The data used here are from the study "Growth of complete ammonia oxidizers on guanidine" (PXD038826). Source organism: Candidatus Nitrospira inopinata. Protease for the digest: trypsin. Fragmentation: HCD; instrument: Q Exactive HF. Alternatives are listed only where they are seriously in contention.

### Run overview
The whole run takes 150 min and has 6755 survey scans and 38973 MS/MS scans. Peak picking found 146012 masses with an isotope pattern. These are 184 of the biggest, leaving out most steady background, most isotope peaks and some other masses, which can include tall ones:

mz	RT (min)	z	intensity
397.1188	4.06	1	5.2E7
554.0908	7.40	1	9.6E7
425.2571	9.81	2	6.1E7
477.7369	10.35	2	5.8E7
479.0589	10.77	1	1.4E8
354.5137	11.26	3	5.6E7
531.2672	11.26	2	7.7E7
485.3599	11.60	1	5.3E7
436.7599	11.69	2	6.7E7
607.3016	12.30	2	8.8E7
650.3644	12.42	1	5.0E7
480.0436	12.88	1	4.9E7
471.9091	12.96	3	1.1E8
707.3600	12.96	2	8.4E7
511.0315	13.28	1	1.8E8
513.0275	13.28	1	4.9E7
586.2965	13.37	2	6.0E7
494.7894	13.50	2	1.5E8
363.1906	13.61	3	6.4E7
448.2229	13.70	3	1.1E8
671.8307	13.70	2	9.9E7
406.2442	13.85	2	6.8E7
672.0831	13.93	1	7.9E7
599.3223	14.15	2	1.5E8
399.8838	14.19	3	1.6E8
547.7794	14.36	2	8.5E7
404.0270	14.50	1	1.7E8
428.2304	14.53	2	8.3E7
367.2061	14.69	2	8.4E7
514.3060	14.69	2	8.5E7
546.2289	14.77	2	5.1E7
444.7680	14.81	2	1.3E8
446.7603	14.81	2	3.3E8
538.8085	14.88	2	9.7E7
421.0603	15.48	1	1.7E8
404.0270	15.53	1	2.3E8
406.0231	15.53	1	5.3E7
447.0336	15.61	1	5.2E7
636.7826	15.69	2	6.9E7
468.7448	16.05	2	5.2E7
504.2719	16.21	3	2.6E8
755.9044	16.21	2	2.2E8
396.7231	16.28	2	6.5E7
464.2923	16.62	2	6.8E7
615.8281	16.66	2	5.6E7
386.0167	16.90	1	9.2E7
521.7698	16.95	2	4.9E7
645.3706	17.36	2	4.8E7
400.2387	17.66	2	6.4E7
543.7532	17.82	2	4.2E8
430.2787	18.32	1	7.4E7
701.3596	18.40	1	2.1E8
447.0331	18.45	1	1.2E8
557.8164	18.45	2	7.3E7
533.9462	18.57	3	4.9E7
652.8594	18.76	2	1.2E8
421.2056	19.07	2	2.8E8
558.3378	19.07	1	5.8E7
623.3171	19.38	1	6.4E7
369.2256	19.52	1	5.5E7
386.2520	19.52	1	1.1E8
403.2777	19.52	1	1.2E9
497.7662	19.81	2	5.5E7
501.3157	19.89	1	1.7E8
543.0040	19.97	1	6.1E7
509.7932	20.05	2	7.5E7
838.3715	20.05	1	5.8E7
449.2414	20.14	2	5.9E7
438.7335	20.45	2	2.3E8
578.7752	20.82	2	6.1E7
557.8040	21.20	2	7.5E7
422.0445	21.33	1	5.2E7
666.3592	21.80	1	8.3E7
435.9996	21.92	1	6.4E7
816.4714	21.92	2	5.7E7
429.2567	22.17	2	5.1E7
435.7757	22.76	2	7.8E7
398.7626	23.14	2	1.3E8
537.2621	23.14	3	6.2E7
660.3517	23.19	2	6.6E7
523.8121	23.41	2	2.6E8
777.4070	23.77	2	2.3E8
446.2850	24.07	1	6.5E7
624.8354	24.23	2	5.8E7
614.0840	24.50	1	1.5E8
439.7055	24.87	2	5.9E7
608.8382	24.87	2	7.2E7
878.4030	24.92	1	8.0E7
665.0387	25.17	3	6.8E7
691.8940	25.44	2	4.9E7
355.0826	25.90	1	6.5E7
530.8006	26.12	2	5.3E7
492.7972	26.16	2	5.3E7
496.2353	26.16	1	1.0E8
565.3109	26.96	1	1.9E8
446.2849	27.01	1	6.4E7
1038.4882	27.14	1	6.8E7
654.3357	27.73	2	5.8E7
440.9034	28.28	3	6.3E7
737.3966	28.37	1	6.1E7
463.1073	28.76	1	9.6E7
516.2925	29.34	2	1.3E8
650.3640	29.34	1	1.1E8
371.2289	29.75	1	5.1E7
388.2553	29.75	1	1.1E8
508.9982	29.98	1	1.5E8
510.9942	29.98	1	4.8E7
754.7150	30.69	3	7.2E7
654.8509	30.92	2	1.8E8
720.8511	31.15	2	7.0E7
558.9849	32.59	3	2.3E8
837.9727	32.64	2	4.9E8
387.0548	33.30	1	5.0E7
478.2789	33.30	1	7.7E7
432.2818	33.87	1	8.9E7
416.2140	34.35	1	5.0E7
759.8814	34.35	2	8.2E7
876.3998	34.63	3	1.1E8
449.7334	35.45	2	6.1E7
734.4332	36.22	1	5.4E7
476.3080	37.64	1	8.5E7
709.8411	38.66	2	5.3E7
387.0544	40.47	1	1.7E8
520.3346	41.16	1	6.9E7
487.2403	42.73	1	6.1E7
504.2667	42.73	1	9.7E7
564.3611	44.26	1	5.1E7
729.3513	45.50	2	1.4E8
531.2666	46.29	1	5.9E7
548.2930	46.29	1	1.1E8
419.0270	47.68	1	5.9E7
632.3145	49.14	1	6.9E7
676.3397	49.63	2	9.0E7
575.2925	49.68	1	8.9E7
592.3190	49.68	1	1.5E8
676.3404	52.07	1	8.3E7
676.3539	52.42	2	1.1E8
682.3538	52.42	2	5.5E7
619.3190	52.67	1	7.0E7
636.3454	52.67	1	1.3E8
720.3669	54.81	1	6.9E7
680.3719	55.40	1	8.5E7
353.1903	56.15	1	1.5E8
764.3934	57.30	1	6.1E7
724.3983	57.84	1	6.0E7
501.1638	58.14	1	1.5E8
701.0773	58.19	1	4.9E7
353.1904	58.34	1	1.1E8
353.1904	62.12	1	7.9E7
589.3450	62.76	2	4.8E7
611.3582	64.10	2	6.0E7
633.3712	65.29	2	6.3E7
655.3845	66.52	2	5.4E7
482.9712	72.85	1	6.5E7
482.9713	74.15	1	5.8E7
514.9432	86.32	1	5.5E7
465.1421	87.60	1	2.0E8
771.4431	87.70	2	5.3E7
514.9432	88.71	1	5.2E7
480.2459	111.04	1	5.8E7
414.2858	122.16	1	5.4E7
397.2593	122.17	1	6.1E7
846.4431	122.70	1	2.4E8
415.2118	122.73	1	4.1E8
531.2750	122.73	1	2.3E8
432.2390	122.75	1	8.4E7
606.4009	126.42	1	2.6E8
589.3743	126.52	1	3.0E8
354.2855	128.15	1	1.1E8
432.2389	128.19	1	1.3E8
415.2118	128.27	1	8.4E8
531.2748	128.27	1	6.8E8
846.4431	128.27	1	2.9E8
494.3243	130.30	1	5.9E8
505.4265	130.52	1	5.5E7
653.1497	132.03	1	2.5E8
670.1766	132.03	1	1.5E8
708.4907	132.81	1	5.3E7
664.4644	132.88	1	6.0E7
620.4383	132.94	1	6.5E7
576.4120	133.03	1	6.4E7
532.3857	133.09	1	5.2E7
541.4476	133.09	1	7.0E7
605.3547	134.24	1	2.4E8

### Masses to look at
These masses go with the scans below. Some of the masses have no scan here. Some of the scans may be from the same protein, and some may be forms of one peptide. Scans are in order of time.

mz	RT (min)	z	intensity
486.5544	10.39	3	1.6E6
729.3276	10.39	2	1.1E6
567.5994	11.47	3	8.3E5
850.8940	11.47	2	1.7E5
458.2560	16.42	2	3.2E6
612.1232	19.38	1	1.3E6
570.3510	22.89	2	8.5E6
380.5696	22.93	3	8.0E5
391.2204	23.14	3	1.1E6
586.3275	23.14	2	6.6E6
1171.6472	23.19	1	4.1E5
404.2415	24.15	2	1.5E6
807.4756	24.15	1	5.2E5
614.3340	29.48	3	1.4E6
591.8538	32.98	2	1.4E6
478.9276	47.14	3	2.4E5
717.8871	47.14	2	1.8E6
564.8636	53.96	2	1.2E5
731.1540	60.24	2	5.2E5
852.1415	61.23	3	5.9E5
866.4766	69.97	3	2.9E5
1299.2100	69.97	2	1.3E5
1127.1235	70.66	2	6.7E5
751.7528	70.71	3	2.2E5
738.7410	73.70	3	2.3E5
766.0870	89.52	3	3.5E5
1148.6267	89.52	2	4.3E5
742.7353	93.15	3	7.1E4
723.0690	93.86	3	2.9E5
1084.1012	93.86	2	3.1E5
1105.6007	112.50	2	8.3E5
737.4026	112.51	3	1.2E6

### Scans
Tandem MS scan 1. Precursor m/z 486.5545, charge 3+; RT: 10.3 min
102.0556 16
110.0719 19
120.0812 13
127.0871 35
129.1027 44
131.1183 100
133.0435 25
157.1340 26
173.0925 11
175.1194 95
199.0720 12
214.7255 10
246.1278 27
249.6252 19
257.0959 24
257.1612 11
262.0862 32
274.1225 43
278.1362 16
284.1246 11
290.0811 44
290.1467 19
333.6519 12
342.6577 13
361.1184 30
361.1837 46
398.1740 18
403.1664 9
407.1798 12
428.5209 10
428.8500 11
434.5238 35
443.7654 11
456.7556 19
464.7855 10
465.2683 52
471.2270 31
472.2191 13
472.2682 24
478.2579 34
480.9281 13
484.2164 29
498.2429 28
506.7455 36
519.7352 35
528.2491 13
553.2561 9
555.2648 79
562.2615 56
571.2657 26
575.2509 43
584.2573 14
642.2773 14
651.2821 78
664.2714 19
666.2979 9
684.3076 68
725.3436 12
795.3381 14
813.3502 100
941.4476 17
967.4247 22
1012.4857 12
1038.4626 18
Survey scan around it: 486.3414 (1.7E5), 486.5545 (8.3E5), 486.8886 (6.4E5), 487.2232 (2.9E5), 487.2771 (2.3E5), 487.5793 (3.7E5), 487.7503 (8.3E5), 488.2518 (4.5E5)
Peak labels: no assignments
ID: unknown

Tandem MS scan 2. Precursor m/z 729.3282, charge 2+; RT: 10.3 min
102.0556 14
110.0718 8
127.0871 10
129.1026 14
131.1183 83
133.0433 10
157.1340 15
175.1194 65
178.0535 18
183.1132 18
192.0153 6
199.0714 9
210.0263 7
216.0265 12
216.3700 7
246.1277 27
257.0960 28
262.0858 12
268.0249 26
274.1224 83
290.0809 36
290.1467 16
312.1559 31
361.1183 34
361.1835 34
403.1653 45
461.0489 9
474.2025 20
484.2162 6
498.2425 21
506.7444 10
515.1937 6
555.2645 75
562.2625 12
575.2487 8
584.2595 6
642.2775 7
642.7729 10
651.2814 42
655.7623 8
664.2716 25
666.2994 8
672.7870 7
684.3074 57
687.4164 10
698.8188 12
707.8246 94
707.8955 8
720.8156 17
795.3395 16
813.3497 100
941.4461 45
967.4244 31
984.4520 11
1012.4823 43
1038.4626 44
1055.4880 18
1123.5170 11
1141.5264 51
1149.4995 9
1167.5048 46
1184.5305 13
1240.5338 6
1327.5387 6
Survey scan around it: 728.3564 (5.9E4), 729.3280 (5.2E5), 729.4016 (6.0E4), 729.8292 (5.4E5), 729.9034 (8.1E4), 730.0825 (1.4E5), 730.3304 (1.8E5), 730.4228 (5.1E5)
Peak labels: 175.1194 (y1); 290.1467 (y2); 361.1835 (y3); 498.2425 (y4); 555.2645 (y5); 684.3074 (y6); 813.3497 (y7); 984.4520 (y8); 1055.4880 (y9); 1184.5305 (y10); 672.7870 (y11^2+); 274.1224 (b2); 403.1653 (b3); 474.2025 (b4); 642.2775 (b11^2+); 666.2994 (y6-H2O); 795.3395 (y7-H2O); 967.4244 (y8-NH3); 484.2162 (y8-NH3^2+); 1038.4626 (y9-NH3); 1167.5048 (y10-NH3); 584.2595 (y10-NH3^2+); 1327.5387 (y11-NH3); 664.2716 (y11-NH3^2+); 246.1277 (a2); 720.8156 (precursor-NH3^2+); 262.0858 (internal-C[+57.0215]E-CO); 290.0809 (internal-C[+57.0215]E); 361.1183 (internal-C[+57.0215]EA); 102.0556 (immonium E); 110.0718 (immonium H); 133.0433 (immonium C(cam))
ID: LC[+57.0215]EAK[+43.0058]EEGHADR [90%]
From: Methylisocitrate lyase (prpB, A0A0S4KU05, Candidatus Nitrospira)

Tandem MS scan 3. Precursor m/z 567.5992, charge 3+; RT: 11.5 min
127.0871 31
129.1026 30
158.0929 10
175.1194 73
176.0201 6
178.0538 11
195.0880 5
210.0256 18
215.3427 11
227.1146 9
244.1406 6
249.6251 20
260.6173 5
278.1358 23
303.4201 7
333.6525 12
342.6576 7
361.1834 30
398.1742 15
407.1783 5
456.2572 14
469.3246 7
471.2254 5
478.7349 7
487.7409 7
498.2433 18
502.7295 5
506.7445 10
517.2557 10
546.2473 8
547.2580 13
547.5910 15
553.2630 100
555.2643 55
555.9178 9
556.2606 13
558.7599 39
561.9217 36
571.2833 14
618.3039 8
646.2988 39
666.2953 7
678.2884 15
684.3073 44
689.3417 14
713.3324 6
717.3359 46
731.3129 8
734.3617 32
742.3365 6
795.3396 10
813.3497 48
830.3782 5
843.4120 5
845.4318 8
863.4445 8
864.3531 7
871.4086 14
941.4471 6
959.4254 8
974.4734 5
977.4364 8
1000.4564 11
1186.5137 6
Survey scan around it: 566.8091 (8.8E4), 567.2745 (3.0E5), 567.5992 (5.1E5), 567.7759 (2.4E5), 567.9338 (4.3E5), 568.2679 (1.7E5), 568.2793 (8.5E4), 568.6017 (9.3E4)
Relative to scan 2, this peptide measures about 243.13 Da heavier. Recurring here: that scan's y1, y3, y4, y5, y6 and y7. Shifted by that mass: scan 2's b2 to 517.2557 (b4 here), b3 to 646.2988 (b5 here), b4 to 717.3359 (b6 here).
Peak labels: 175.1194 (y1); 361.1834 (y3); 498.2433 (y4); 249.6251 (y4^2+); 555.2643 (y5); 278.1358 (y5^2+); 684.3073 (y6); 342.6576 (y6^2+); 813.3497 (y7); 407.1783 (y7^2+); 244.1406 (b2); 517.2557 (b4); 646.2988 (b5); 717.3359 (b6); 158.0929 (y1-NH3); 666.2953 (y6-H2O); 333.6525 (y6-H2O^2+); 795.3396 (y7-H2O); 398.1742 (y7-H2O^2+); 227.1146 (b2-NH3); 871.4086 (b7-NH3); 1000.4564 (b8-NH3); 1186.5137 (b10-NH3); 618.3039 (a5); 689.3417 (a6); 561.9217 (precursor-NH3^3+); 195.0880 (internal-GH)
ID: SRLC[+57.0215]EAK[+43.0058]EEGHADR [90%]
From: Methylisocitrate lyase (prpB, A0A0S4KU05, Candidatus Nitrospira)

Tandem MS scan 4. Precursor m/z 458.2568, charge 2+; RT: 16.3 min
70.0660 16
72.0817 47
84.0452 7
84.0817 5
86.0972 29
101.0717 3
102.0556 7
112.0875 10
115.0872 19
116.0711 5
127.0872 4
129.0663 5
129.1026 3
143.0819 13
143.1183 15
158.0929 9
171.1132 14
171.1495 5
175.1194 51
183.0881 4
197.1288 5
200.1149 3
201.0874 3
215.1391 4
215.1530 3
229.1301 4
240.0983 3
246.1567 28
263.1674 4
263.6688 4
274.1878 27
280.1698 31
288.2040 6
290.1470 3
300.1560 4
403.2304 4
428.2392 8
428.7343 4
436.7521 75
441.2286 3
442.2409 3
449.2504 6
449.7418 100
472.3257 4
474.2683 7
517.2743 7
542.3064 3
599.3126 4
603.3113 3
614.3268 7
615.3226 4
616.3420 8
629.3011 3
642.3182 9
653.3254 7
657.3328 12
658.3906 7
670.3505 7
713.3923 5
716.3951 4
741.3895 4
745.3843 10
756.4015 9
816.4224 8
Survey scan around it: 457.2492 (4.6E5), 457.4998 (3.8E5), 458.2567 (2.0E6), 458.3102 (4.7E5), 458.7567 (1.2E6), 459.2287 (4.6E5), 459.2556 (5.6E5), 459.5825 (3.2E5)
Peak labels: 175.1194 (y1); 290.1470 (y2); 403.2304 (y3); 474.2683 (y4); 603.3113 (y5); 442.2409 (b3); 741.3895 (b6); 158.0929 (y1-NH3); 129.1026 (a1); 713.3923 (a6); 449.2504 (precursor-H2O^2+); 449.7418 (precursor-NH3^2+); 300.1560 (internal-AID); 84.0452 (immonium E-H2O); 86.0972 (immonium L/I); 102.0556 (immonium E); 112.0875 (immonium R-NH3)
ID: [+43.0058]-LREAIDR [65%]
From: Methylisocitrate lyase (prpB, A0A0S4KU05, Candidatus Nitrospira), if the peptide is right

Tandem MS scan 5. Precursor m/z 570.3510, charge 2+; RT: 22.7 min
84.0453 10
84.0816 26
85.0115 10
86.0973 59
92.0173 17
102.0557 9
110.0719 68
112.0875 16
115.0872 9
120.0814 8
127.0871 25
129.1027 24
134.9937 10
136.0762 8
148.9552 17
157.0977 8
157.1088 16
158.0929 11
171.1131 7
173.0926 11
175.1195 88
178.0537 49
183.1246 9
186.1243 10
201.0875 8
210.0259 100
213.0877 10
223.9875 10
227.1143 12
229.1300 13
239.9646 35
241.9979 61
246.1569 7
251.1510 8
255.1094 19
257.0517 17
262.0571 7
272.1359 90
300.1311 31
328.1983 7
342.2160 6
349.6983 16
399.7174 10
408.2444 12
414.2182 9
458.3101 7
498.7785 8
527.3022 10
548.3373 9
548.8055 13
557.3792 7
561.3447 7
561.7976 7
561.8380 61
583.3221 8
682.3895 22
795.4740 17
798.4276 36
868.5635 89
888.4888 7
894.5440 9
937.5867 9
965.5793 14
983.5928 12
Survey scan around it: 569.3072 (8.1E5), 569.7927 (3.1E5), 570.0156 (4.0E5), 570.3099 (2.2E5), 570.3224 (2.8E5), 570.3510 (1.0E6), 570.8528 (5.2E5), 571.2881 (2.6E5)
Peak labels: 175.1195 (y1); 246.1569 (y2); 458.3101 (y4); 557.3792 (y5); 868.5635 (y8); 983.5928 (y9); 272.1359 (b2); 583.3221 (b5); 682.3895 (b6); 795.4740 (b7); 894.5440 (b8); 965.5793 (b9); 157.1088 (y1-H2O); 158.0929 (y1-NH3); 229.1300 (y2-NH3); 328.1983 (y3-NH3); 255.1094 (b2-NH3); 937.5867 (a9); 561.3447 (precursor-H2O^2+); 561.8380 (precursor-NH3^2+); 171.1131 (internal-VA); 213.0877 (internal-DP); 86.0973 (immonium L/I); 112.0875 (immonium R-NH3)
ID: RDPTLVIVAR [99%]
From: Methylisocitrate lyase (prpB, A0A0S4KU05, Candidatus Nitrospira)

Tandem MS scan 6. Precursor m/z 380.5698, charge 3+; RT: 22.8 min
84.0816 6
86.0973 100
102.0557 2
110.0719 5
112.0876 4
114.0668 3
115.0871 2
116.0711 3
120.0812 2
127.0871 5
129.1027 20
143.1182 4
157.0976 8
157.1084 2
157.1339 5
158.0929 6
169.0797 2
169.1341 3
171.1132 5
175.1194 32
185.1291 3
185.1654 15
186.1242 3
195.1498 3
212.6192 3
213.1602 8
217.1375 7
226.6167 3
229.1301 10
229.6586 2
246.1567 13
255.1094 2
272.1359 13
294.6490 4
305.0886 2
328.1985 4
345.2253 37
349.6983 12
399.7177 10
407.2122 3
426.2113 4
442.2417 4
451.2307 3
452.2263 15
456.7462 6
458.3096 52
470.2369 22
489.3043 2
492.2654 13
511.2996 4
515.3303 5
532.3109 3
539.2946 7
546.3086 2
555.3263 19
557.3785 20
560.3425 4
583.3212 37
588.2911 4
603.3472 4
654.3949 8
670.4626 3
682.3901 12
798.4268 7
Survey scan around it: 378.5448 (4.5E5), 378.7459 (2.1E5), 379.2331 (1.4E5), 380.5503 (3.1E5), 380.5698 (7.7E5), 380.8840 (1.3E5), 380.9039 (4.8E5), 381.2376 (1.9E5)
The same neutral mass as scan 5, at another charge and at about the same time. The peaks in common include scan 5's b2, b5, b6, y1, y2, y4 and y5.
Peak labels: 175.1194 (y1); 246.1567 (y2); 345.2253 (y3); 458.3096 (y4); 229.6586 (y4^2+); 557.3785 (y5); 670.4626 (y6); 272.1359 (b2); 470.2369 (b4); 583.3212 (b5); 682.3901 (b6); 157.1084 (y1-H2O); 158.0929 (y1-NH3); 229.1301 (y2-NH3); 328.1985 (y3-NH3); 255.1094 (b2-NH3); 452.2263 (b4-H2O); 226.6167 (b4-H2O^2+); 442.2417 (a4); 555.3263 (a5); 654.3949 (a6); 143.1182 (internal-VA-CO); 171.1132 (internal-VA); 185.1654 (internal-LV-CO); 213.1602 (internal-LV); 86.0973 (immonium L/I); 112.0876 (immonium R-NH3)
ID: RDPTLVIVAR [99%]
From: Methylisocitrate lyase (prpB, A0A0S4KU05, Candidatus Nitrospira)

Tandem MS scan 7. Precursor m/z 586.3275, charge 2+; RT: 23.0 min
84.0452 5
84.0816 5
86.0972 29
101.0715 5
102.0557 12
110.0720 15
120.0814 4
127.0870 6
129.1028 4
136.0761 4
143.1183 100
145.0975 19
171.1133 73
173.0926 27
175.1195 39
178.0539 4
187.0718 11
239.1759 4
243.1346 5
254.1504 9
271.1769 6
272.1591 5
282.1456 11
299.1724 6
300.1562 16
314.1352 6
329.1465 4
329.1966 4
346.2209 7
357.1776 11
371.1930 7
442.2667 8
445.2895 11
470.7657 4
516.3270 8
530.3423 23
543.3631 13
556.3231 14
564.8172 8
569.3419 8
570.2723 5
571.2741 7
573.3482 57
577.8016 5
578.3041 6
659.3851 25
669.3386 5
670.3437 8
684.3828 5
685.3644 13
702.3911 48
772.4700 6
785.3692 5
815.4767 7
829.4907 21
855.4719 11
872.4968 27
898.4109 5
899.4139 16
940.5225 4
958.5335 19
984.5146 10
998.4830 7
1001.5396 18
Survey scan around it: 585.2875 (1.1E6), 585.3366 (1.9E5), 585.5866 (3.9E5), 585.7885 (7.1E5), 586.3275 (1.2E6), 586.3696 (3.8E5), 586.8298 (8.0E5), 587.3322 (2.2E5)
Peak labels: 175.1195 (y1); 346.2209 (y2); 445.2895 (y3); 516.3270 (y4); 573.3482 (y5); 702.3911 (y6); 815.4767 (y7); 872.4968 (y8); 1001.5396 (y9); 171.1133 (b2); 300.1562 (b3); 357.1776 (b4); 329.1966 (y2-NH3); 556.3231 (y5-NH3); 684.3828 (y6-H2O); 685.3644 (y6-NH3); 855.4719 (y8-NH3); 984.5146 (y9-NH3); 282.1456 (b3-H2O); 143.1183 (a2); 272.1591 (a3); 187.0718 (internal-EG); 243.1346 (internal-LE); 271.1769 (internal-VK[+43.0058]); 371.1930 (internal-LEGA); 84.0452 (immonium E-H2O); 86.0972 (immonium L/I); 102.0557 (immonium E)
ID: AVEGLEGAVK[+43.0058]R [90%]
From: Methylisocitrate lyase (prpB, A0A0S4KU05, Candidatus Nitrospira)

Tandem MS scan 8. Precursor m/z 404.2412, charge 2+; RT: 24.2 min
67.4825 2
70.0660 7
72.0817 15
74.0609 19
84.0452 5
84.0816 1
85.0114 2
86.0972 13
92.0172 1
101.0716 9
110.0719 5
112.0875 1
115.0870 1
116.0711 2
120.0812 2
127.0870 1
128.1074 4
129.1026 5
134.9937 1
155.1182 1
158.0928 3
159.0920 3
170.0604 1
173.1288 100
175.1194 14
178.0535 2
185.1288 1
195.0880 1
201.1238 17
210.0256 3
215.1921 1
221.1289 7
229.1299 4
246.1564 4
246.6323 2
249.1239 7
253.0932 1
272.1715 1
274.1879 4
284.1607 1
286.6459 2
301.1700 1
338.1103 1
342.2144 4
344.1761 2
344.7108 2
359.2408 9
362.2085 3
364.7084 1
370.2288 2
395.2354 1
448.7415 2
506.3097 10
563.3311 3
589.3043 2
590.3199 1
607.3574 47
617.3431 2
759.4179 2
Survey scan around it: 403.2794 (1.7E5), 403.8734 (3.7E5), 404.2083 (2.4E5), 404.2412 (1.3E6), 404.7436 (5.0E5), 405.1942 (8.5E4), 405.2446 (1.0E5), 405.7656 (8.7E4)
Peak labels: 175.1194 (y1); 246.1564 (y2); 359.2408 (y3); 506.3097 (y4); 607.3574 (y5); 201.1238 (b2); 158.0928 (y1-NH3); 229.1299 (y2-NH3); 342.2144 (y3-NH3); 344.7108 (y6-H2O^2+); 284.1607 (b3-H2O); 74.0609 (a1); 173.1288 (a2); 395.2354 (precursor-H2O^2+); 185.1288 (internal-LA); 221.1289 (internal-TF-CO); 249.1239 (internal-TF); 362.2085 (internal-TFL); 72.0817 (immonium V); 86.0972 (immonium L/I); 112.0875 (immonium R-NH3); 120.0812 (immonium F)
ID: TVTFLAR [99%]
From: N5-carboxyaminoimidazole ribonucleotide synthase (purK, A0A0S4KST8, Candidatus Nitrospira)

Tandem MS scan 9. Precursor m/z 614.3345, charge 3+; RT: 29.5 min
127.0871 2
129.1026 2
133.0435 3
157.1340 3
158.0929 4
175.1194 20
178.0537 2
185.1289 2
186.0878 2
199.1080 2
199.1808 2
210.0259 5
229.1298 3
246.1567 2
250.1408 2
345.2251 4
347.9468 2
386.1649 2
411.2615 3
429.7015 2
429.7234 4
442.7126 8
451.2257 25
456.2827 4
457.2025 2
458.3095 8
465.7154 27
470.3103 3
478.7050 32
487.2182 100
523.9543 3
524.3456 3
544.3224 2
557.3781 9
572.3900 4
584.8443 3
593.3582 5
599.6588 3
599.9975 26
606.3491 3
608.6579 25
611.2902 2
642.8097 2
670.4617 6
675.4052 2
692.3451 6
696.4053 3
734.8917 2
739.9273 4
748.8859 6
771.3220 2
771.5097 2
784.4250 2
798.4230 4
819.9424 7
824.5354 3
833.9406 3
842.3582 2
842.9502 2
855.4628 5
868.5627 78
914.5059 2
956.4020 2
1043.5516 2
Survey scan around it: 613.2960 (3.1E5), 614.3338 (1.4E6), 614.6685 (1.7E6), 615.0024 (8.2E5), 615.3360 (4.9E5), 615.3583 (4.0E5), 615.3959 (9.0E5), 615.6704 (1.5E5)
Against scan 6, the neutral mass is about 701.29 Da heavier. The peaks in common include that scan's y1, y2, y3, y4, y5 and y6.
Peak labels: 175.1194 (y1); 246.1567 (y2); 345.2251 (y3); 458.3095 (y4); 557.3781 (y5); 670.4617 (y6); 771.5097 (y7); 868.5627 (y8); 186.0878 (b2); 429.7015 (b7^2+); 487.2182 (b8^2+); 642.8097 (b11^2+); 692.3451 (b12^2+); 748.8859 (b13^2+); 798.4230 (b14^2+); 833.9406 (b15^2+); 229.1298 (y2-NH3); 675.4052 (y12-NH3^2+); 739.9273 (y13-NH3^2+); 819.9424 (y14-NH3^2+); 855.4628 (y15-NH3^2+); 956.4020 (b8-NH3); 478.7050 (b8-NH3^2+); 158.0929 (a2); 608.6579 (precursor-NH3^3+); 199.1080 (internal-PT); 411.2615 (internal-PTLV); 524.3456 (internal-PTLVI); 133.0435 (immonium C(cam))
ID: [+43.0058]-AAC[+57.0215]EARRDPTLVIVAR [85%]
From: Methylisocitrate lyase (prpB, A0A0S4KU05, Candidatus Nitrospira)

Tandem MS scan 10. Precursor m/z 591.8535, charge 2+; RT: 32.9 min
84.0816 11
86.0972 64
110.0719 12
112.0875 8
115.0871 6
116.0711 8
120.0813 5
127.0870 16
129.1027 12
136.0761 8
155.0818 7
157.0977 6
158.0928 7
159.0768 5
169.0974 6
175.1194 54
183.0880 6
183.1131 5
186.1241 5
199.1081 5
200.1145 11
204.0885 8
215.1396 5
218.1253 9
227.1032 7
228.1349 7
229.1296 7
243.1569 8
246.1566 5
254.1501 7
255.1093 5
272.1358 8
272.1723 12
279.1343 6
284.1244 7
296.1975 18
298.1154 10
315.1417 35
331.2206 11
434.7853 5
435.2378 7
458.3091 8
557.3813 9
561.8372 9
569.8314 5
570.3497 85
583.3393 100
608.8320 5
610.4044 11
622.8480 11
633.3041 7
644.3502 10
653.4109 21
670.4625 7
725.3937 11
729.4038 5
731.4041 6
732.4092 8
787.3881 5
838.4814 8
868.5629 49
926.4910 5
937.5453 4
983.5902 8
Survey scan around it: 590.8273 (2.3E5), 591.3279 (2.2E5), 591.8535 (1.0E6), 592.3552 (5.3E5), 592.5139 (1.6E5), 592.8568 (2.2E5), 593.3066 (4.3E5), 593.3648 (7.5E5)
Compared with scan 6, the neutral mass is about 43.00 Da heavier. Recurring here: that scan's y1, y2, y4, y5 and y6. Shifted by that mass: scan 6's b2 to 315.1417, b6 to 725.3937.
Peak labels: 175.1194 (y1); 246.1566 (y2); 458.3091 (y4); 557.3813 (y5); 670.4625 (y6); 868.5629 (y8); 434.7853 (y8^2+); 983.5902 (y9); 200.1145 (b1); 315.1417 (b2); 725.3937 (b6); 838.4814 (b7); 937.5453 (b8); 158.0928 (y1-NH3); 229.1296 (y2-NH3); 298.1154 (b2-NH3); 583.3393 (precursor-NH3^2+); 199.1081 (internal-PT); 215.1396 (internal-TL); 86.0972 (immonium L/I); 112.0875 (immonium R-NH3)
ID: [+43.0058]-RDPTLVIVAR [85%]
From: Methylisocitrate lyase (prpB, A0A0S4KU05, Candidatus Nitrospira)

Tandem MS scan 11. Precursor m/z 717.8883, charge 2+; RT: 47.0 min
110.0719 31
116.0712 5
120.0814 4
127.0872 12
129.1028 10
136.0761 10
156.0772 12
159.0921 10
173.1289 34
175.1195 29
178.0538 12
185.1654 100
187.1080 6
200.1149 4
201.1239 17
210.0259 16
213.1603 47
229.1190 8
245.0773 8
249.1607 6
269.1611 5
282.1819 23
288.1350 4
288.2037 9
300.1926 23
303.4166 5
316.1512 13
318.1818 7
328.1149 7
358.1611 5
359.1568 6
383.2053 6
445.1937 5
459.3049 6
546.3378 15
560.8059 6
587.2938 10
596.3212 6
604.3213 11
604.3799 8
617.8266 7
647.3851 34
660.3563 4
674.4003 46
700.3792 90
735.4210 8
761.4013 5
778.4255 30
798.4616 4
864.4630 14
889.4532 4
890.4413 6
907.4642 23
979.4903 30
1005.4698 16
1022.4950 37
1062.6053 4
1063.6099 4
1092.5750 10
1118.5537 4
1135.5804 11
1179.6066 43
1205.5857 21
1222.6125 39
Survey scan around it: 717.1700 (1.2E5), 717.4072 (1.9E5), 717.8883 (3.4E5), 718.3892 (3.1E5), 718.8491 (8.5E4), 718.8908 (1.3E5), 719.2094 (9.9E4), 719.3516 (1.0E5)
Peak labels: 175.1195 (y1); 288.2037 (y2); 459.3049 (y3); 546.3378 (y4); 647.3851 (y5); 778.4255 (y6); 907.4642 (y7); 1022.4950 (y8); 1135.5804 (y9); 1222.6125 (y10); 213.1603 (b2); 300.1926 (b3); 761.4013 (y6-NH3); 889.4532 (y7-H2O); 890.4413 (y7-NH3); 1005.4698 (y8-NH3); 1118.5537 (y9-NH3); 1205.5857 (y10-NH3); 282.1819 (b3-H2O); 185.1654 (a2); 173.1289 (internal-SL-CO); 187.1080 (internal-VS); 201.1239 (internal-SL); 229.1190 (internal-LD); 245.0773 (internal-DE); 316.1512 (internal-SLD); 358.1611 (internal-LDE); 445.1937 (internal-SLDE)
ID: LVSLDEMTSK[+43.0058]IR [90%]
From: Methylisocitrate lyase (prpB, A0A0S4KU05, Candidatus Nitrospira)

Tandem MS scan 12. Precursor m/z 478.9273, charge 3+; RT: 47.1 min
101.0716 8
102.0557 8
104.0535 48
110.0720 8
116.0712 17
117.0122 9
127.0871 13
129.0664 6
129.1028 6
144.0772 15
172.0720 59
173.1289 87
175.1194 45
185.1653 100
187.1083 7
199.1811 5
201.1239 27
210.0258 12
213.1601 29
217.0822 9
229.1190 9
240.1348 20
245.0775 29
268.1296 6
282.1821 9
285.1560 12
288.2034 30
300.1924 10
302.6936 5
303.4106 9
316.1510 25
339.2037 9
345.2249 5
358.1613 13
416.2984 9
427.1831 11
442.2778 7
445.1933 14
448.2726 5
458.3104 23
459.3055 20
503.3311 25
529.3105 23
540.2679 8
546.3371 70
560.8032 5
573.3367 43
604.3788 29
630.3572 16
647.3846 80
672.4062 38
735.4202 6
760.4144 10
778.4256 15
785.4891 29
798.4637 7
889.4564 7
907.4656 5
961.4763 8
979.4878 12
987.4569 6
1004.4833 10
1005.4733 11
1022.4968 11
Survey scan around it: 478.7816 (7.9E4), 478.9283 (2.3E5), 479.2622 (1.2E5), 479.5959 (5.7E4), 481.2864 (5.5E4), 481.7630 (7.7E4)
The same neutral mass as scan 11, in a different charge state and at about the same time. The peaks in common include scan 11's y1, y2, y3, y4, y5, y6, y7 and y8.
Peak labels: 175.1194 (y1); 288.2034 (y2); 459.3055 (y3); 546.3371 (y4); 647.3846 (y5); 778.4256 (y6); 907.4656 (y7); 1022.4968 (y8); 213.1601 (b2); 300.1924 (b3); 442.2778 (y3-NH3); 529.3105 (y4-NH3); 630.3572 (y5-NH3); 760.4144 (y6-H2O); 889.4564 (y7-H2O); 1004.4833 (y8-H2O); 1005.4733 (y8-NH3); 282.1821 (b3-H2O); 185.1653 (a2); 173.1289 (internal-SL-CO); 187.1083 (internal-VS); 201.1239 (internal-SL); 217.0822 (internal-DE-CO); 229.1190 (internal-LD); 245.0775 (internal-DE); 316.1510 (internal-SLD); 358.1613 (internal-LDE); 445.1933 (internal-SLDE); 102.0557 (immonium E); 104.0535 (immonium M)
ID: LVSLDEMTSK[+43.0058]IR [90%]
From: Methylisocitrate lyase (prpB, A0A0S4KU05, Candidatus Nitrospira)

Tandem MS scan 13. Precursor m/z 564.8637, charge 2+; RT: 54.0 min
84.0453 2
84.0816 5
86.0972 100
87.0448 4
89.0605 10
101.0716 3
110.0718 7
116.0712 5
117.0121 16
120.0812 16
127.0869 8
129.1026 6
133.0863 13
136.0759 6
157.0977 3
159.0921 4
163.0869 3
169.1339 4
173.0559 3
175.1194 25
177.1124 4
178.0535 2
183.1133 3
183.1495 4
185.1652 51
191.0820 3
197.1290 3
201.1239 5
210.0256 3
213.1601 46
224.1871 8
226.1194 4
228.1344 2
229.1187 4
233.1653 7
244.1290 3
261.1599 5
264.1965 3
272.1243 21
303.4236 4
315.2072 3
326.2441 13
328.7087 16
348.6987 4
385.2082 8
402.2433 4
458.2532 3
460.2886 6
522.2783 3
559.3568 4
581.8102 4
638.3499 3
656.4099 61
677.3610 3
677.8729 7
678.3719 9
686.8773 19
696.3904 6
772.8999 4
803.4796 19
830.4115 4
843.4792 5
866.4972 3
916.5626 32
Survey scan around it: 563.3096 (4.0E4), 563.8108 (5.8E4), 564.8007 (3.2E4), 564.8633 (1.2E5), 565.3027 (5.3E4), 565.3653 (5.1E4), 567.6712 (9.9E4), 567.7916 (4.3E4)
Peak labels: 175.1194 (y1); 460.2886 (y4); 559.3568 (y5); 656.4099 (y6); 328.7087 (y6^2+); 803.4796 (y7); 402.2433 (y7^2+); 916.5626 (y8); 213.1601 (b2); 326.2441 (b3); 185.1652 (a2); 169.1339 (internal-PV-CO); 183.1133 (internal-VT-H2O); 197.1290 (internal-PV); 201.1239 (internal-VT); 233.1653 (internal-LF-CO); 261.1599 (internal-LF); 86.0972 (immonium L/I); 120.0812 (immonium F)
ID: LVLFPVTALR [99%]
From: Methylisocitrate lyase (prpB, A0A0S4KU05, Candidatus Nitrospira)

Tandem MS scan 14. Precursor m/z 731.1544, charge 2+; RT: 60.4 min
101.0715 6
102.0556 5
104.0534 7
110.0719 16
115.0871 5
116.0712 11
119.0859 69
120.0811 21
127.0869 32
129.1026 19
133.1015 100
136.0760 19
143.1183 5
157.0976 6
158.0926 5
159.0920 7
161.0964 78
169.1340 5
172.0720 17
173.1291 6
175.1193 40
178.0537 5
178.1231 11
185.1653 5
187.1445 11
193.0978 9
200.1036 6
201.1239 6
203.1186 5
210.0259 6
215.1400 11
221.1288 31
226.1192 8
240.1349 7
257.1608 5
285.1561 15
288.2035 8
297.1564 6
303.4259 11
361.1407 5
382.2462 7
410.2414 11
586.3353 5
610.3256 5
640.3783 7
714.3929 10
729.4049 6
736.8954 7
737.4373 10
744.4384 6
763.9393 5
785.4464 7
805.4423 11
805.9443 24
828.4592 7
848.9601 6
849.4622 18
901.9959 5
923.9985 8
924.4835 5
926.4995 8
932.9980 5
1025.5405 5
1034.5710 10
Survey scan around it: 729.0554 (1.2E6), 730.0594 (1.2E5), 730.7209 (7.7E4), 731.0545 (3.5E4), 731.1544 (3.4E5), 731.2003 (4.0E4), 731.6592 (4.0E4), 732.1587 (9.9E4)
Peak labels: no assignments
ID: no reliable match

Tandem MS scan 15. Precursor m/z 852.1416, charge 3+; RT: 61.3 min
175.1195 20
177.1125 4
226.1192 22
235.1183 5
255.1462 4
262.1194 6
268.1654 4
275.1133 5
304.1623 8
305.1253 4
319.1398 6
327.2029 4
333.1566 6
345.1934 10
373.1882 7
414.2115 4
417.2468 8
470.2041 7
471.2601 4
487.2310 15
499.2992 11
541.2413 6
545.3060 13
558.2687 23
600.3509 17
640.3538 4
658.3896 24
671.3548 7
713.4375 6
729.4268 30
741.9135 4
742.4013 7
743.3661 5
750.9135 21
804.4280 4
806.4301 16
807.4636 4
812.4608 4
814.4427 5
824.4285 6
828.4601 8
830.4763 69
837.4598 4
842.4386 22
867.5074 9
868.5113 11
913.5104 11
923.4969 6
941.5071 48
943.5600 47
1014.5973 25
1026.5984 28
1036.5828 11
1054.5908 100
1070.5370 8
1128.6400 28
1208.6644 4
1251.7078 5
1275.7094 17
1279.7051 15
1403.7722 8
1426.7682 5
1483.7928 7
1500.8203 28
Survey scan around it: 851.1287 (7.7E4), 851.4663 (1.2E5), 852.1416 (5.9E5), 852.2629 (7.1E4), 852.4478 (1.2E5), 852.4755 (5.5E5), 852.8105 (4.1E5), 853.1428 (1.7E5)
Peak labels: 175.1195 (y1); 304.1623 (y2); 417.2468 (y3); 545.3060 (y4); 658.3896 (y5); 729.4268 (y6); 830.4763 (y7); 943.5600 (y8); 1014.5973 (y9); 1128.6400 (y10); 1275.7094 (y11); 1403.7722 (y13); 1500.8203 (y14); 750.9135 (y14^2+); 807.4636 (y15^2+); 743.3661 (b7); 842.4386 (b8); 941.5071 (b9); 471.2601 (b9^2+); 1054.5908 (b10); 1208.6644 (b12); 1279.7051 (b13); 640.3538 (b13^2+); 1426.7682 (b14); 806.4301 (b16^2+); 812.4608 (y7-H2O); 1483.7928 (y14-NH3); 741.9135 (y14-H2O^2+); 742.4013 (y14-NH3^2+); 824.4285 (b8-H2O); 923.4969 (b9-H2O); 1036.5828 (b10-H2O); 814.4427 (a8); 913.5104 (a9); 1026.5984 (a10); 1251.7078 (a13); 226.1192 (internal-PGA); 262.1194 (internal-FN); 268.1654 (internal-LPG); 333.1566 (internal-AFN); 373.1882 (internal-PGAF); 487.2310 (internal-PGAFN); 558.2687 (internal-PGAFNA)
ID: EAIDRGTVVLPGAFNALTALQIER [99%]
From: Methylisocitrate lyase (prpB, A0A0S4KU05, Candidatus Nitrospira)

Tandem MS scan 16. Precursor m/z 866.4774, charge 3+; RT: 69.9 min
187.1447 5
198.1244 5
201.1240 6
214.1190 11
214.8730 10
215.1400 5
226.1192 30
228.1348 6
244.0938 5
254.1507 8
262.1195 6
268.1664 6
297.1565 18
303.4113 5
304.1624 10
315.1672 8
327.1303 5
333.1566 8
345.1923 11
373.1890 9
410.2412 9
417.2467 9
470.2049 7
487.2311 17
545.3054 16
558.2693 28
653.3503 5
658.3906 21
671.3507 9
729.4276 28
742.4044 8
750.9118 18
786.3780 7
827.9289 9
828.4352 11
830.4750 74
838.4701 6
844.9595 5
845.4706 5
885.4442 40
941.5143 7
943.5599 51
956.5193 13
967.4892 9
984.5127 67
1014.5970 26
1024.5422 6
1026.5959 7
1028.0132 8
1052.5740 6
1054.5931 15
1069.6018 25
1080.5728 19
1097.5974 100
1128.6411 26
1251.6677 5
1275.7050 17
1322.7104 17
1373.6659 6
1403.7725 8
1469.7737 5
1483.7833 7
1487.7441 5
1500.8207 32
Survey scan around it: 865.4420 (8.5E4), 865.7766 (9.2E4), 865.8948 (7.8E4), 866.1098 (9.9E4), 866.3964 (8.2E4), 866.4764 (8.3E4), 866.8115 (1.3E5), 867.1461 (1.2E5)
Compared with scan 15, this peptide measures about 43.01 Da heavier. The peaks in common include that scan's y7, y8, y9, y10, y11, y13, y14 and y14^2+. Shifted by that mass: scan 15's b7 to 786.3780, b8 to 885.4442, b9 to 984.5127, b10 to 1097.5974, b12 to 1251.6677.
Peak labels: 304.1624 (y2); 417.2467 (y3); 545.3054 (y4); 658.3906 (y5); 729.4276 (y6); 830.4750 (y7); 943.5599 (y8); 1014.5970 (y9); 1128.6411 (y10); 1275.7050 (y11); 1403.7725 (y13); 1500.8207 (y14); 750.9118 (y14^2+); 244.0938 (b2); 786.3780 (b7); 885.4442 (b8); 984.5127 (b9); 1097.5974 (b10); 1251.6677 (b12); 1322.7104 (b13); 1469.7737 (b14); 827.9289 (b16^2+); 1483.7833 (y14-NH3); 742.4044 (y14-NH3^2+); 967.4892 (b9-NH3); 1080.5728 (b10-NH3); 653.3503 (b13-NH3^2+); 956.5193 (a9); 1069.6018 (a10); 187.1447 (internal-LT-CO); 201.1240 (internal-TV); 215.1400 (internal-LT); 226.1192 (internal-PGA); 262.1195 (internal-FN); 268.1664 (internal-LPG); 333.1566 (internal-AFN); 373.1890 (internal-PGAF); 487.2311 (internal-PGAFN); 558.2693 (internal-PGAFNA); 828.4352 (b16^2+ isotope)
ID: [+43.0058]-EAIDRGTVVLPGAFNALTALQIER [85%]
From: Methylisocitrate lyase (prpB, A0A0S4KU05, Candidatus Nitrospira)

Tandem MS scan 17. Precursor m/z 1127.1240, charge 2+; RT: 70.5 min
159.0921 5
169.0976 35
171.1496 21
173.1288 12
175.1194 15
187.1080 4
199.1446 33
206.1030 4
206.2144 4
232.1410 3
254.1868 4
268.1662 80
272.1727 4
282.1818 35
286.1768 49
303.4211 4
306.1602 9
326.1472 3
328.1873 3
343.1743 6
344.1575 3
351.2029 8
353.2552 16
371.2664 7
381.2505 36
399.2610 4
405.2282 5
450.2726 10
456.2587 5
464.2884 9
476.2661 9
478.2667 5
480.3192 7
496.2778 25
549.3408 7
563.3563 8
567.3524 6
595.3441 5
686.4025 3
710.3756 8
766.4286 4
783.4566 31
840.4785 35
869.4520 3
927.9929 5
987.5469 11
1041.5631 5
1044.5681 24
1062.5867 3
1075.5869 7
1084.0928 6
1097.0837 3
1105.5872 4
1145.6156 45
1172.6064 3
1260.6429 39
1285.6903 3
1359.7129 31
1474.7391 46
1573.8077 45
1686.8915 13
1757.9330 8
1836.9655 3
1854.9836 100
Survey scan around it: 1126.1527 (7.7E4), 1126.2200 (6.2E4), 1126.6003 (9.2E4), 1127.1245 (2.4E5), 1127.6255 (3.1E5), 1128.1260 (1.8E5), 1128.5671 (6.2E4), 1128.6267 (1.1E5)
Peak labels: 175.1194 (y1); 306.1602 (y2); 405.2282 (y3); 476.2661 (y4); 686.4025 (y6); 783.4566 (y7); 840.4785 (y8); 987.5469 (y9); 1044.5681 (y10); 1145.6156 (y11); 1260.6429 (y12); 1359.7129 (y13); 1474.7391 (y14); 1573.8077 (y15); 1686.8915 (y16); 1757.9330 (y17); 1854.9836 (y18); 927.9929 (y18^2+); 199.1446 (b2); 286.1768 (b3); 399.2610 (b4); 567.3524 (b6); 766.4286 (y7-NH3); 1836.9655 (y18-H2O); 268.1662 (b3-H2O); 381.2505 (b4-H2O); 549.3408 (b6-H2O); 171.1496 (a2); 371.2664 (a4); 169.0976 (internal-PA); 187.1080 (internal-VS); 282.1818 (internal-IPA); 328.1873 (internal-IVD); 496.2778 (internal-PAIVD); 595.3441 (internal-PAIVDV)
ID: VVSIPAIVDVDTGFGPPLAVMR [99%]
From: Methylisocitrate lyase (prpB, A0A0S4KU05, Candidatus Nitrospira)

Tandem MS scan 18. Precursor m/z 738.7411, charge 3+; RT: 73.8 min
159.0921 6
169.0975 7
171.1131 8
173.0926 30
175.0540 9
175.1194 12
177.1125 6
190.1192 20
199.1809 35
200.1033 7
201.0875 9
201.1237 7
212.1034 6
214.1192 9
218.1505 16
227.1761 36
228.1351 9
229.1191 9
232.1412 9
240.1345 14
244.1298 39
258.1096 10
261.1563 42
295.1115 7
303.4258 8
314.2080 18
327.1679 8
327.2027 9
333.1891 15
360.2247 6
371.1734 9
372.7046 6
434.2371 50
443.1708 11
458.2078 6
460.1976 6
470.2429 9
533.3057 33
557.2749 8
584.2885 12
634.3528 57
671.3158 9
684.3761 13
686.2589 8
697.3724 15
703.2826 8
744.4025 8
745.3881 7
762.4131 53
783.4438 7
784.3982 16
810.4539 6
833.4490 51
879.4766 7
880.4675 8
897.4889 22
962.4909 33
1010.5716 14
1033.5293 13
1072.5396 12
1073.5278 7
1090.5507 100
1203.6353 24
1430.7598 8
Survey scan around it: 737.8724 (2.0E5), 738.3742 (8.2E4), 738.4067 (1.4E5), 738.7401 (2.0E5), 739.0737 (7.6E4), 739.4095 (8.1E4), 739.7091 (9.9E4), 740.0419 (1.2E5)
Peak labels: 175.1194 (y1); 232.1412 (y2); 333.1891 (y3); 434.2371 (y4); 533.3057 (y5); 634.3528 (y6); 762.4131 (y7); 833.4490 (y8); 962.4909 (y9); 1033.5293 (y10); 1090.5507 (y11); 1203.6353 (y12); 1430.7598 (y14); 227.1761 (b2); 314.2080 (b3); 684.3761 (b7); 783.4438 (b8); 897.4889 (b9); 1010.5716 (b10); 744.4025 (y7-H2O); 745.3881 (y7-NH3); 372.7046 (y7-H2O^2+); 1072.5396 (y11-H2O); 1073.5278 (y11-NH3); 879.4766 (b9-H2O); 880.4675 (b9-NH3); 199.1809 (a2); 169.0975 (internal-PA); 171.1131 (internal-LG); 173.0926 (internal-AE-CO); 200.1033 (internal-AQ); 201.0875 (internal-AE); 201.1237 (internal-LS); 214.1192 (internal-VN); 228.1351 (internal-NL); 240.1345 (internal-PAA); 258.1096 (internal-GAE); 327.1679 (internal-SPAA); 327.2027 (internal-VNL); 371.1734 (internal-PAAM); 470.2429 (internal-PAAMV); 584.2885 (internal-PAAMVN)
ID: LLSPAAMVNLLGAEAQTVTTGR picked at isotope +1 [99%]
From: N5-carboxyaminoimidazole ribonucleotide synthase (purK, A0A0S4KST8, Candidatus Nitrospira)

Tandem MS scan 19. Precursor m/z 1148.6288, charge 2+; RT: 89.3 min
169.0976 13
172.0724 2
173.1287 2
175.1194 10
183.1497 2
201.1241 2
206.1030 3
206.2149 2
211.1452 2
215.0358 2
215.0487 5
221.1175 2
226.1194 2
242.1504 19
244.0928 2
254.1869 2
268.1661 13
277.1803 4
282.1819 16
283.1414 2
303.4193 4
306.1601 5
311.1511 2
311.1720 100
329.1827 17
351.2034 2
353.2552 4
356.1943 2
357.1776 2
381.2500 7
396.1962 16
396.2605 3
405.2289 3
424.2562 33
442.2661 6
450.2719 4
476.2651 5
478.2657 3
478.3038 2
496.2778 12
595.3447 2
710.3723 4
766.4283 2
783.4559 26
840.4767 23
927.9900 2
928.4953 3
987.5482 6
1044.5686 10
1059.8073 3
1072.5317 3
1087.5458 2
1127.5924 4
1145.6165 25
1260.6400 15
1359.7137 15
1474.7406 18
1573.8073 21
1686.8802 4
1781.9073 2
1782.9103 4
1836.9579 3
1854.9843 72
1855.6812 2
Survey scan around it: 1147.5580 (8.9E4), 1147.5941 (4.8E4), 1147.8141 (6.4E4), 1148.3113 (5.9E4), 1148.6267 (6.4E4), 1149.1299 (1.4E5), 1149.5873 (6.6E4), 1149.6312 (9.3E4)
Relative to scan 17, this peptide measures about 43.01 Da heavier. Recurring here: scan 17's y11, y12, y13, y14, y15, y16, y18 and y18^2+. Moved by the same mass: that scan's b2 to 242.1504, b3 to 329.1827, b4 to 442.2661.
Peak labels: 175.1194 (y1); 306.1601 (y2); 405.2289 (y3); 476.2651 (y4); 783.4559 (y7); 840.4767 (y8); 987.5482 (y9); 1044.5686 (y10); 1145.6165 (y11); 1260.6400 (y12); 1359.7137 (y13); 1474.7406 (y14); 1573.8073 (y15); 1686.8802 (y16); 1854.9843 (y18); 927.9900 (y18^2+); 242.1504 (b2); 329.1827 (b3); 442.2661 (b4); 766.4283 (y7-NH3); 1836.9579 (y18-H2O); 311.1720 (b3-H2O); 424.2562 (b4-H2O); 169.0976 (internal-PA); 173.1287 (internal-SI-CO); 183.1497 (internal-IP-CO); 201.1241 (internal-SI); 211.1452 (internal-IP); 282.1819 (internal-IPA); 381.2500 (internal-PAIV); 478.3038 (internal-PPLAV); 496.2778 (internal-PAIVD); 595.3447 (internal-PAIVDV); 928.4953 (y18^2+ isotope)
ID: [+43.0058]-VVSIPAIVDVDTGFGPPLAVMR [85%]
From: Methylisocitrate lyase (prpB, A0A0S4KU05, Candidatus Nitrospira)

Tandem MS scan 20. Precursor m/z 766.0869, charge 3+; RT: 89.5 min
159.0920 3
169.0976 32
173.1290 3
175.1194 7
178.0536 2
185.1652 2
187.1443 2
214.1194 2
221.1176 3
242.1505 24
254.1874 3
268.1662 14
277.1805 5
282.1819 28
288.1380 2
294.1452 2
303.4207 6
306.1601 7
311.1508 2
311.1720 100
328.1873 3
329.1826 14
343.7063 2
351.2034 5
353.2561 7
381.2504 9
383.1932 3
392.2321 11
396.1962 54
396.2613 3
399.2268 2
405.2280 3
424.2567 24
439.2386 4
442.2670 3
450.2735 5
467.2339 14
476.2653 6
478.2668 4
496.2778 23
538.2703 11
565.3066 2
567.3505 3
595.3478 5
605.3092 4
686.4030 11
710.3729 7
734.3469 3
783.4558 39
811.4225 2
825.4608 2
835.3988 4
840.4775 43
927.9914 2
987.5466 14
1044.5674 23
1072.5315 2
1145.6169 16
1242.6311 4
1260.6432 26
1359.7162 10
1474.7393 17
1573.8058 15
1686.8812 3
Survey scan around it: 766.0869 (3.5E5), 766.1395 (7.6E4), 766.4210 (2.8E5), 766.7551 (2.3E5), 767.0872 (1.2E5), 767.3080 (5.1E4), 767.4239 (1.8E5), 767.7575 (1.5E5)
The same neutral mass as scan 19, in a different charge state and at about the same time. Recurring here: that scan's y10, y11, y12, y13, y14, y15, y16 and y18^2+.
Peak labels: 175.1194 (y1); 306.1601 (y2); 405.2280 (y3); 476.2653 (y4); 686.4030 (y6); 343.7063 (y6^2+); 783.4558 (y7); 392.2321 (y7^2+); 840.4775 (y8); 987.5466 (y9); 1044.5674 (y10); 1145.6169 (y11); 1260.6432 (y12); 1359.7162 (y13); 1474.7393 (y14); 1573.8058 (y15); 1686.8812 (y16); 927.9914 (y18^2+); 242.1505 (b2); 329.1826 (b3); 442.2670 (b4); 1242.6311 (y12-H2O); 311.1720 (b3-H2O); 424.2567 (b4-H2O); 169.0976 (internal-PA); 282.1819 (internal-IPA); 328.1873 (internal-IVD); 381.2504 (internal-PAIV); 399.2268 (internal-AIVD); 496.2778 (internal-PAIVD); 595.3478 (internal-PAIVDV)
ID: [+43.0058]-VVSIPAIVDVDTGFGPPLAVMR [85%]
From: Methylisocitrate lyase (prpB, A0A0S4KU05, Candidatus Nitrospira)

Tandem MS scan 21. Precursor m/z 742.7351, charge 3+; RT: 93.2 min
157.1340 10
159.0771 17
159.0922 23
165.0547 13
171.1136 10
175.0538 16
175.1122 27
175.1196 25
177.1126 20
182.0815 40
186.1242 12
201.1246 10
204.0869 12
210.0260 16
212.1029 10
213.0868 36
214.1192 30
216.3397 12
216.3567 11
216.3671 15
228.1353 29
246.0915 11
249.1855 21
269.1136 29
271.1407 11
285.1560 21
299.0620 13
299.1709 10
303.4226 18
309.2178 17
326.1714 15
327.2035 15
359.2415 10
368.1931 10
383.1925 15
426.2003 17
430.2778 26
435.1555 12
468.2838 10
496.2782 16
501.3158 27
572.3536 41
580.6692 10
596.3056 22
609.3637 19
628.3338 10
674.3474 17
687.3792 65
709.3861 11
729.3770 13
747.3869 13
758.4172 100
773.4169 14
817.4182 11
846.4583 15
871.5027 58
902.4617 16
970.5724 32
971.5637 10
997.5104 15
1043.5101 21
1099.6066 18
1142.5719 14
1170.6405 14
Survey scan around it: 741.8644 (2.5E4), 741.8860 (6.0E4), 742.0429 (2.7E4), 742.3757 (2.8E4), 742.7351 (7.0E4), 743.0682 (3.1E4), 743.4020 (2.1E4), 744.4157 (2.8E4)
Peak labels: 175.1196 (y1); 359.2415 (y3); 430.2778 (y4); 501.3158 (y5); 572.3536 (y6); 687.3792 (y7); 758.4172 (y8); 871.5027 (y9); 970.5724 (y10); 1099.6066 (y11); 1170.6405 (y12); 214.1192 (b2); 426.2003 (b4); 596.3056 (b6); 709.3861 (b7); 186.1242 (a2); 326.1714 (internal-LPD); 327.2035 (internal-AAAI); 383.1925 (internal-PDLG); 435.1555 (internal-SM[+15.9949]AE); 496.2782 (internal-PDLGL); 609.3637 (internal-PDLGLL)
ID: [+43.0058]-GLPDLGLLSM[+15.9949]AEVLADAAAIAR [70%]
From: Methylisocitrate lyase (prpB, A0A0S4KU05, Candidatus Nitrospira), if the peptide is right

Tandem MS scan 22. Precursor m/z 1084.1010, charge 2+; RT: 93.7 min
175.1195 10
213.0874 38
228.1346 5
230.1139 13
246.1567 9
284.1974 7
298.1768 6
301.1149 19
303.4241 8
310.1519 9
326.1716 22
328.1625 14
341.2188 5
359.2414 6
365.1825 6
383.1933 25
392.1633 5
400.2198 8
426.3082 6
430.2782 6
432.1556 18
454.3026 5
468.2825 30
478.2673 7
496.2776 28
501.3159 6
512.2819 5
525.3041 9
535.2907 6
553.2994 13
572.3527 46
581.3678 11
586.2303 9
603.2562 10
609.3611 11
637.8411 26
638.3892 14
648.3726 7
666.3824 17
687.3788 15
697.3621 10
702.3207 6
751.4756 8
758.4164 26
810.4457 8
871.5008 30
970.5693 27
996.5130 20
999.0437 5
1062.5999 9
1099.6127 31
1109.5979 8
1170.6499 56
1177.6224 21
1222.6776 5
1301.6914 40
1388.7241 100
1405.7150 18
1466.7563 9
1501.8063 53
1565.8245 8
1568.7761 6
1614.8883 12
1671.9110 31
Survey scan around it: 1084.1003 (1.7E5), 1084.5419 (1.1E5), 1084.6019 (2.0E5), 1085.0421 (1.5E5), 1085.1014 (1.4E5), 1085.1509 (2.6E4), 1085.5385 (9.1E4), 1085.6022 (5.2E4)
Peak labels: 175.1195 (y1); 246.1567 (y2); 359.2414 (y3); 430.2782 (y4); 501.3159 (y5); 572.3527 (y6); 687.3788 (y7); 758.4164 (y8); 871.5008 (y9); 970.5693 (y10); 1099.6127 (y11); 1170.6499 (y12); 1301.6914 (y13); 1388.7241 (y14); 1501.8063 (y15); 1614.8883 (y16); 1671.9110 (y17); 999.0437 (y20^2+); 383.1933 (b4); 496.2776 (b5); 553.2994 (b6); 666.3824 (b7); 365.1825 (b4-H2O); 478.2673 (b5-H2O); 535.2907 (b6-H2O); 648.3726 (b7-H2O); 468.2825 (a5); 525.3041 (a6); 638.3892 (a7); 213.0874 (internal-PD); 284.1974 (internal-LGL); 326.1716 (internal-LPD); 609.3611 (internal-PDLGLL)
ID: GLPDLGLLSMAEVLADAAAIAR [99%]
From: Methylisocitrate lyase (prpB, A0A0S4KU05, Candidatus Nitrospira)

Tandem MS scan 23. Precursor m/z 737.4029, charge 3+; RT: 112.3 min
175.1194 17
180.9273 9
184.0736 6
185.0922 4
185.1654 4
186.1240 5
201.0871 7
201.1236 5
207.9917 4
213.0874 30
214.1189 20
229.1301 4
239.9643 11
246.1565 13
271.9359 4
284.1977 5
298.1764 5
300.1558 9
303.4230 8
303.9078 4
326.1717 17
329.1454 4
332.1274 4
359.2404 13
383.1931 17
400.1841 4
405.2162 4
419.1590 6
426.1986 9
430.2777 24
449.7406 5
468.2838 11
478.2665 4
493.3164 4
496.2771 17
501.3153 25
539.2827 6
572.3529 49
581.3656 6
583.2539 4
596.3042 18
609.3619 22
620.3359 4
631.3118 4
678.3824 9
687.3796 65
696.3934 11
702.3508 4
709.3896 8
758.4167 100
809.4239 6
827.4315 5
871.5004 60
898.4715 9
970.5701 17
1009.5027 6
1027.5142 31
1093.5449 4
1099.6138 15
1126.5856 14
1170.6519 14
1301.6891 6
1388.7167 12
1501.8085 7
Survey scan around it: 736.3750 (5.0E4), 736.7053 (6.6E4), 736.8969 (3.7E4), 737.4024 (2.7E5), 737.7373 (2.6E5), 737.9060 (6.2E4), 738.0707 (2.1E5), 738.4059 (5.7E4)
Against scan 22, this peptide measures about 43.00 Da heavier. The peaks in common include that scan's y8, y9, y10, y11, y12, y13, y14 and y15. Shifted by that mass: scan 22's b4 to 426.1986, b5 to 539.2827, b6 to 596.3042, b7 to 709.3896.
Peak labels: 175.1194 (y1); 246.1565 (y2); 359.2404 (y3); 430.2777 (y4); 501.3153 (y5); 572.3529 (y6); 687.3796 (y7); 758.4167 (y8); 871.5004 (y9); 970.5701 (y10); 1099.6138 (y11); 1170.6519 (y12); 1301.6891 (y13); 1388.7167 (y14); 1501.8085 (y15); 214.1189 (b2); 426.1986 (b4); 539.2827 (b5); 596.3042 (b6); 709.3896 (b7); 229.1301 (y2-NH3); 186.1240 (a2); 185.0922 (internal-PD-CO); 201.0871 (internal-AE); 201.1236 (internal-LS); 213.0874 (internal-PD); 284.1977 (internal-LGL); 300.1558 (internal-AEV); 326.1717 (internal-LPD); 329.1454 (internal-ADAA); 332.1274 (internal-MAE); 383.1931 (internal-PDLG); 419.1590 (internal-SMAE); 496.2771 (internal-PDLGL); 609.3619 (internal-PDLGLL)
ID: [+43.0058]-GLPDLGLLSMAEVLADAAAIAR [85%]
From: Methylisocitrate lyase (prpB, A0A0S4KU05, Candidatus Nitrospira)

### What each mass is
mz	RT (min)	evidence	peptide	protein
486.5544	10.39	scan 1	no label	-
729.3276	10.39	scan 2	LC[+57.0215]EAK[+43.0058]EEGHADR	prpB
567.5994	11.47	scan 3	SRLC[+57.0215]EAK[+43.0058]EEGHADR	prpB
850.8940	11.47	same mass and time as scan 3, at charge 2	SRLC[+57.0215]EAK[+43.0058]EEGHADR	prpB
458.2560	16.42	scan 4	[+43.0058]-LREAIDR (uncertain)	prpB, if the peptide is right
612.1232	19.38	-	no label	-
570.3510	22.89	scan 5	RDPTLVIVAR	prpB
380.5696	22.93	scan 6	RDPTLVIVAR	prpB
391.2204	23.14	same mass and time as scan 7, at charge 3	AVEGLEGAVK[+43.0058]R	prpB
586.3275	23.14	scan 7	AVEGLEGAVK[+43.0058]R	prpB
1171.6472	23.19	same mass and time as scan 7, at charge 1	AVEGLEGAVK[+43.0058]R	prpB
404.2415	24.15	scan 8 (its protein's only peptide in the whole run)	TVTFLAR	purK (rests on one peptide)
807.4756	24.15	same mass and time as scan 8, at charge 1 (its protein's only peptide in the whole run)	TVTFLAR	purK (rests on one peptide)
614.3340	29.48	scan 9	[+43.0058]-AAC[+57.0215]EARRDPTLVIVAR	prpB
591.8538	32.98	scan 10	[+43.0058]-RDPTLVIVAR	prpB
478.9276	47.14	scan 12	LVSLDEMTSK[+43.0058]IR	prpB
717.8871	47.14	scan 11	LVSLDEMTSK[+43.0058]IR	prpB
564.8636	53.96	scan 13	LVLFPVTALR	prpB
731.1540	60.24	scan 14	no label	-
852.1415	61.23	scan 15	EAIDRGTVVLPGAFNALTALQIER	prpB
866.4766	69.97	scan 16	[+43.0058]-EAIDRGTVVLPGAFNALTALQIER	prpB
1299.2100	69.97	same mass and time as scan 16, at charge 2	[+43.0058]-EAIDRGTVVLPGAFNALTALQIER	prpB
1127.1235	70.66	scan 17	VVSIPAIVDVDTGFGPPLAVMR	prpB
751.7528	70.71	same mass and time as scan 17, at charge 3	VVSIPAIVDVDTGFGPPLAVMR	prpB
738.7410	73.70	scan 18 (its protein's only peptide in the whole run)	LLSPAAMVNLLGAEAQTVTTGR picked at isotope +1	purK (rests on one peptide)
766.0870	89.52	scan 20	[+43.0058]-VVSIPAIVDVDTGFGPPLAVMR	prpB
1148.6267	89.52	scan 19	[+43.0058]-VVSIPAIVDVDTGFGPPLAVMR	prpB
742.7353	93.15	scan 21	[+43.0058]-GLPDLGLLSM[+15.9949]AEVLADAAAIAR (uncertain)	prpB, if the peptide is right
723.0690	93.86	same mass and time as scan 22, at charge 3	GLPDLGLLSMAEVLADAAAIAR	prpB
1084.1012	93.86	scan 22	GLPDLGLLSMAEVLADAAAIAR	prpB
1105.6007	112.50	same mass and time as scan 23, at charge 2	[+43.0058]-GLPDLGLLSMAEVLADAAAIAR	prpB
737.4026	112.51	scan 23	[+43.0058]-GLPDLGLLSMAEVLADAAAIAR	prpB

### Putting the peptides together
- Scans 2, 3, 5, 6, 7, 9, 10, 11, 12, 13, 15, 16, 17, 19, 20, 22 and 23: 10 peptides of Methylisocitrate lyase (prpB, A0A0S4KU05, Candidatus Nitrospira). These scans cover residues 15-38, 56-99, 131-158, 163-173, 240-249 and 294-307 of its 307 residues. Scans 4 and 21 may belong here too.
- Scans 8 and 18: 2 peptides of N5-carboxyaminoimidazole ribonucleotide synthase (purK, A0A0S4KST8, Candidatus Nitrospira). These scans cover residues 240-246 and 311-332 of its 397 residues.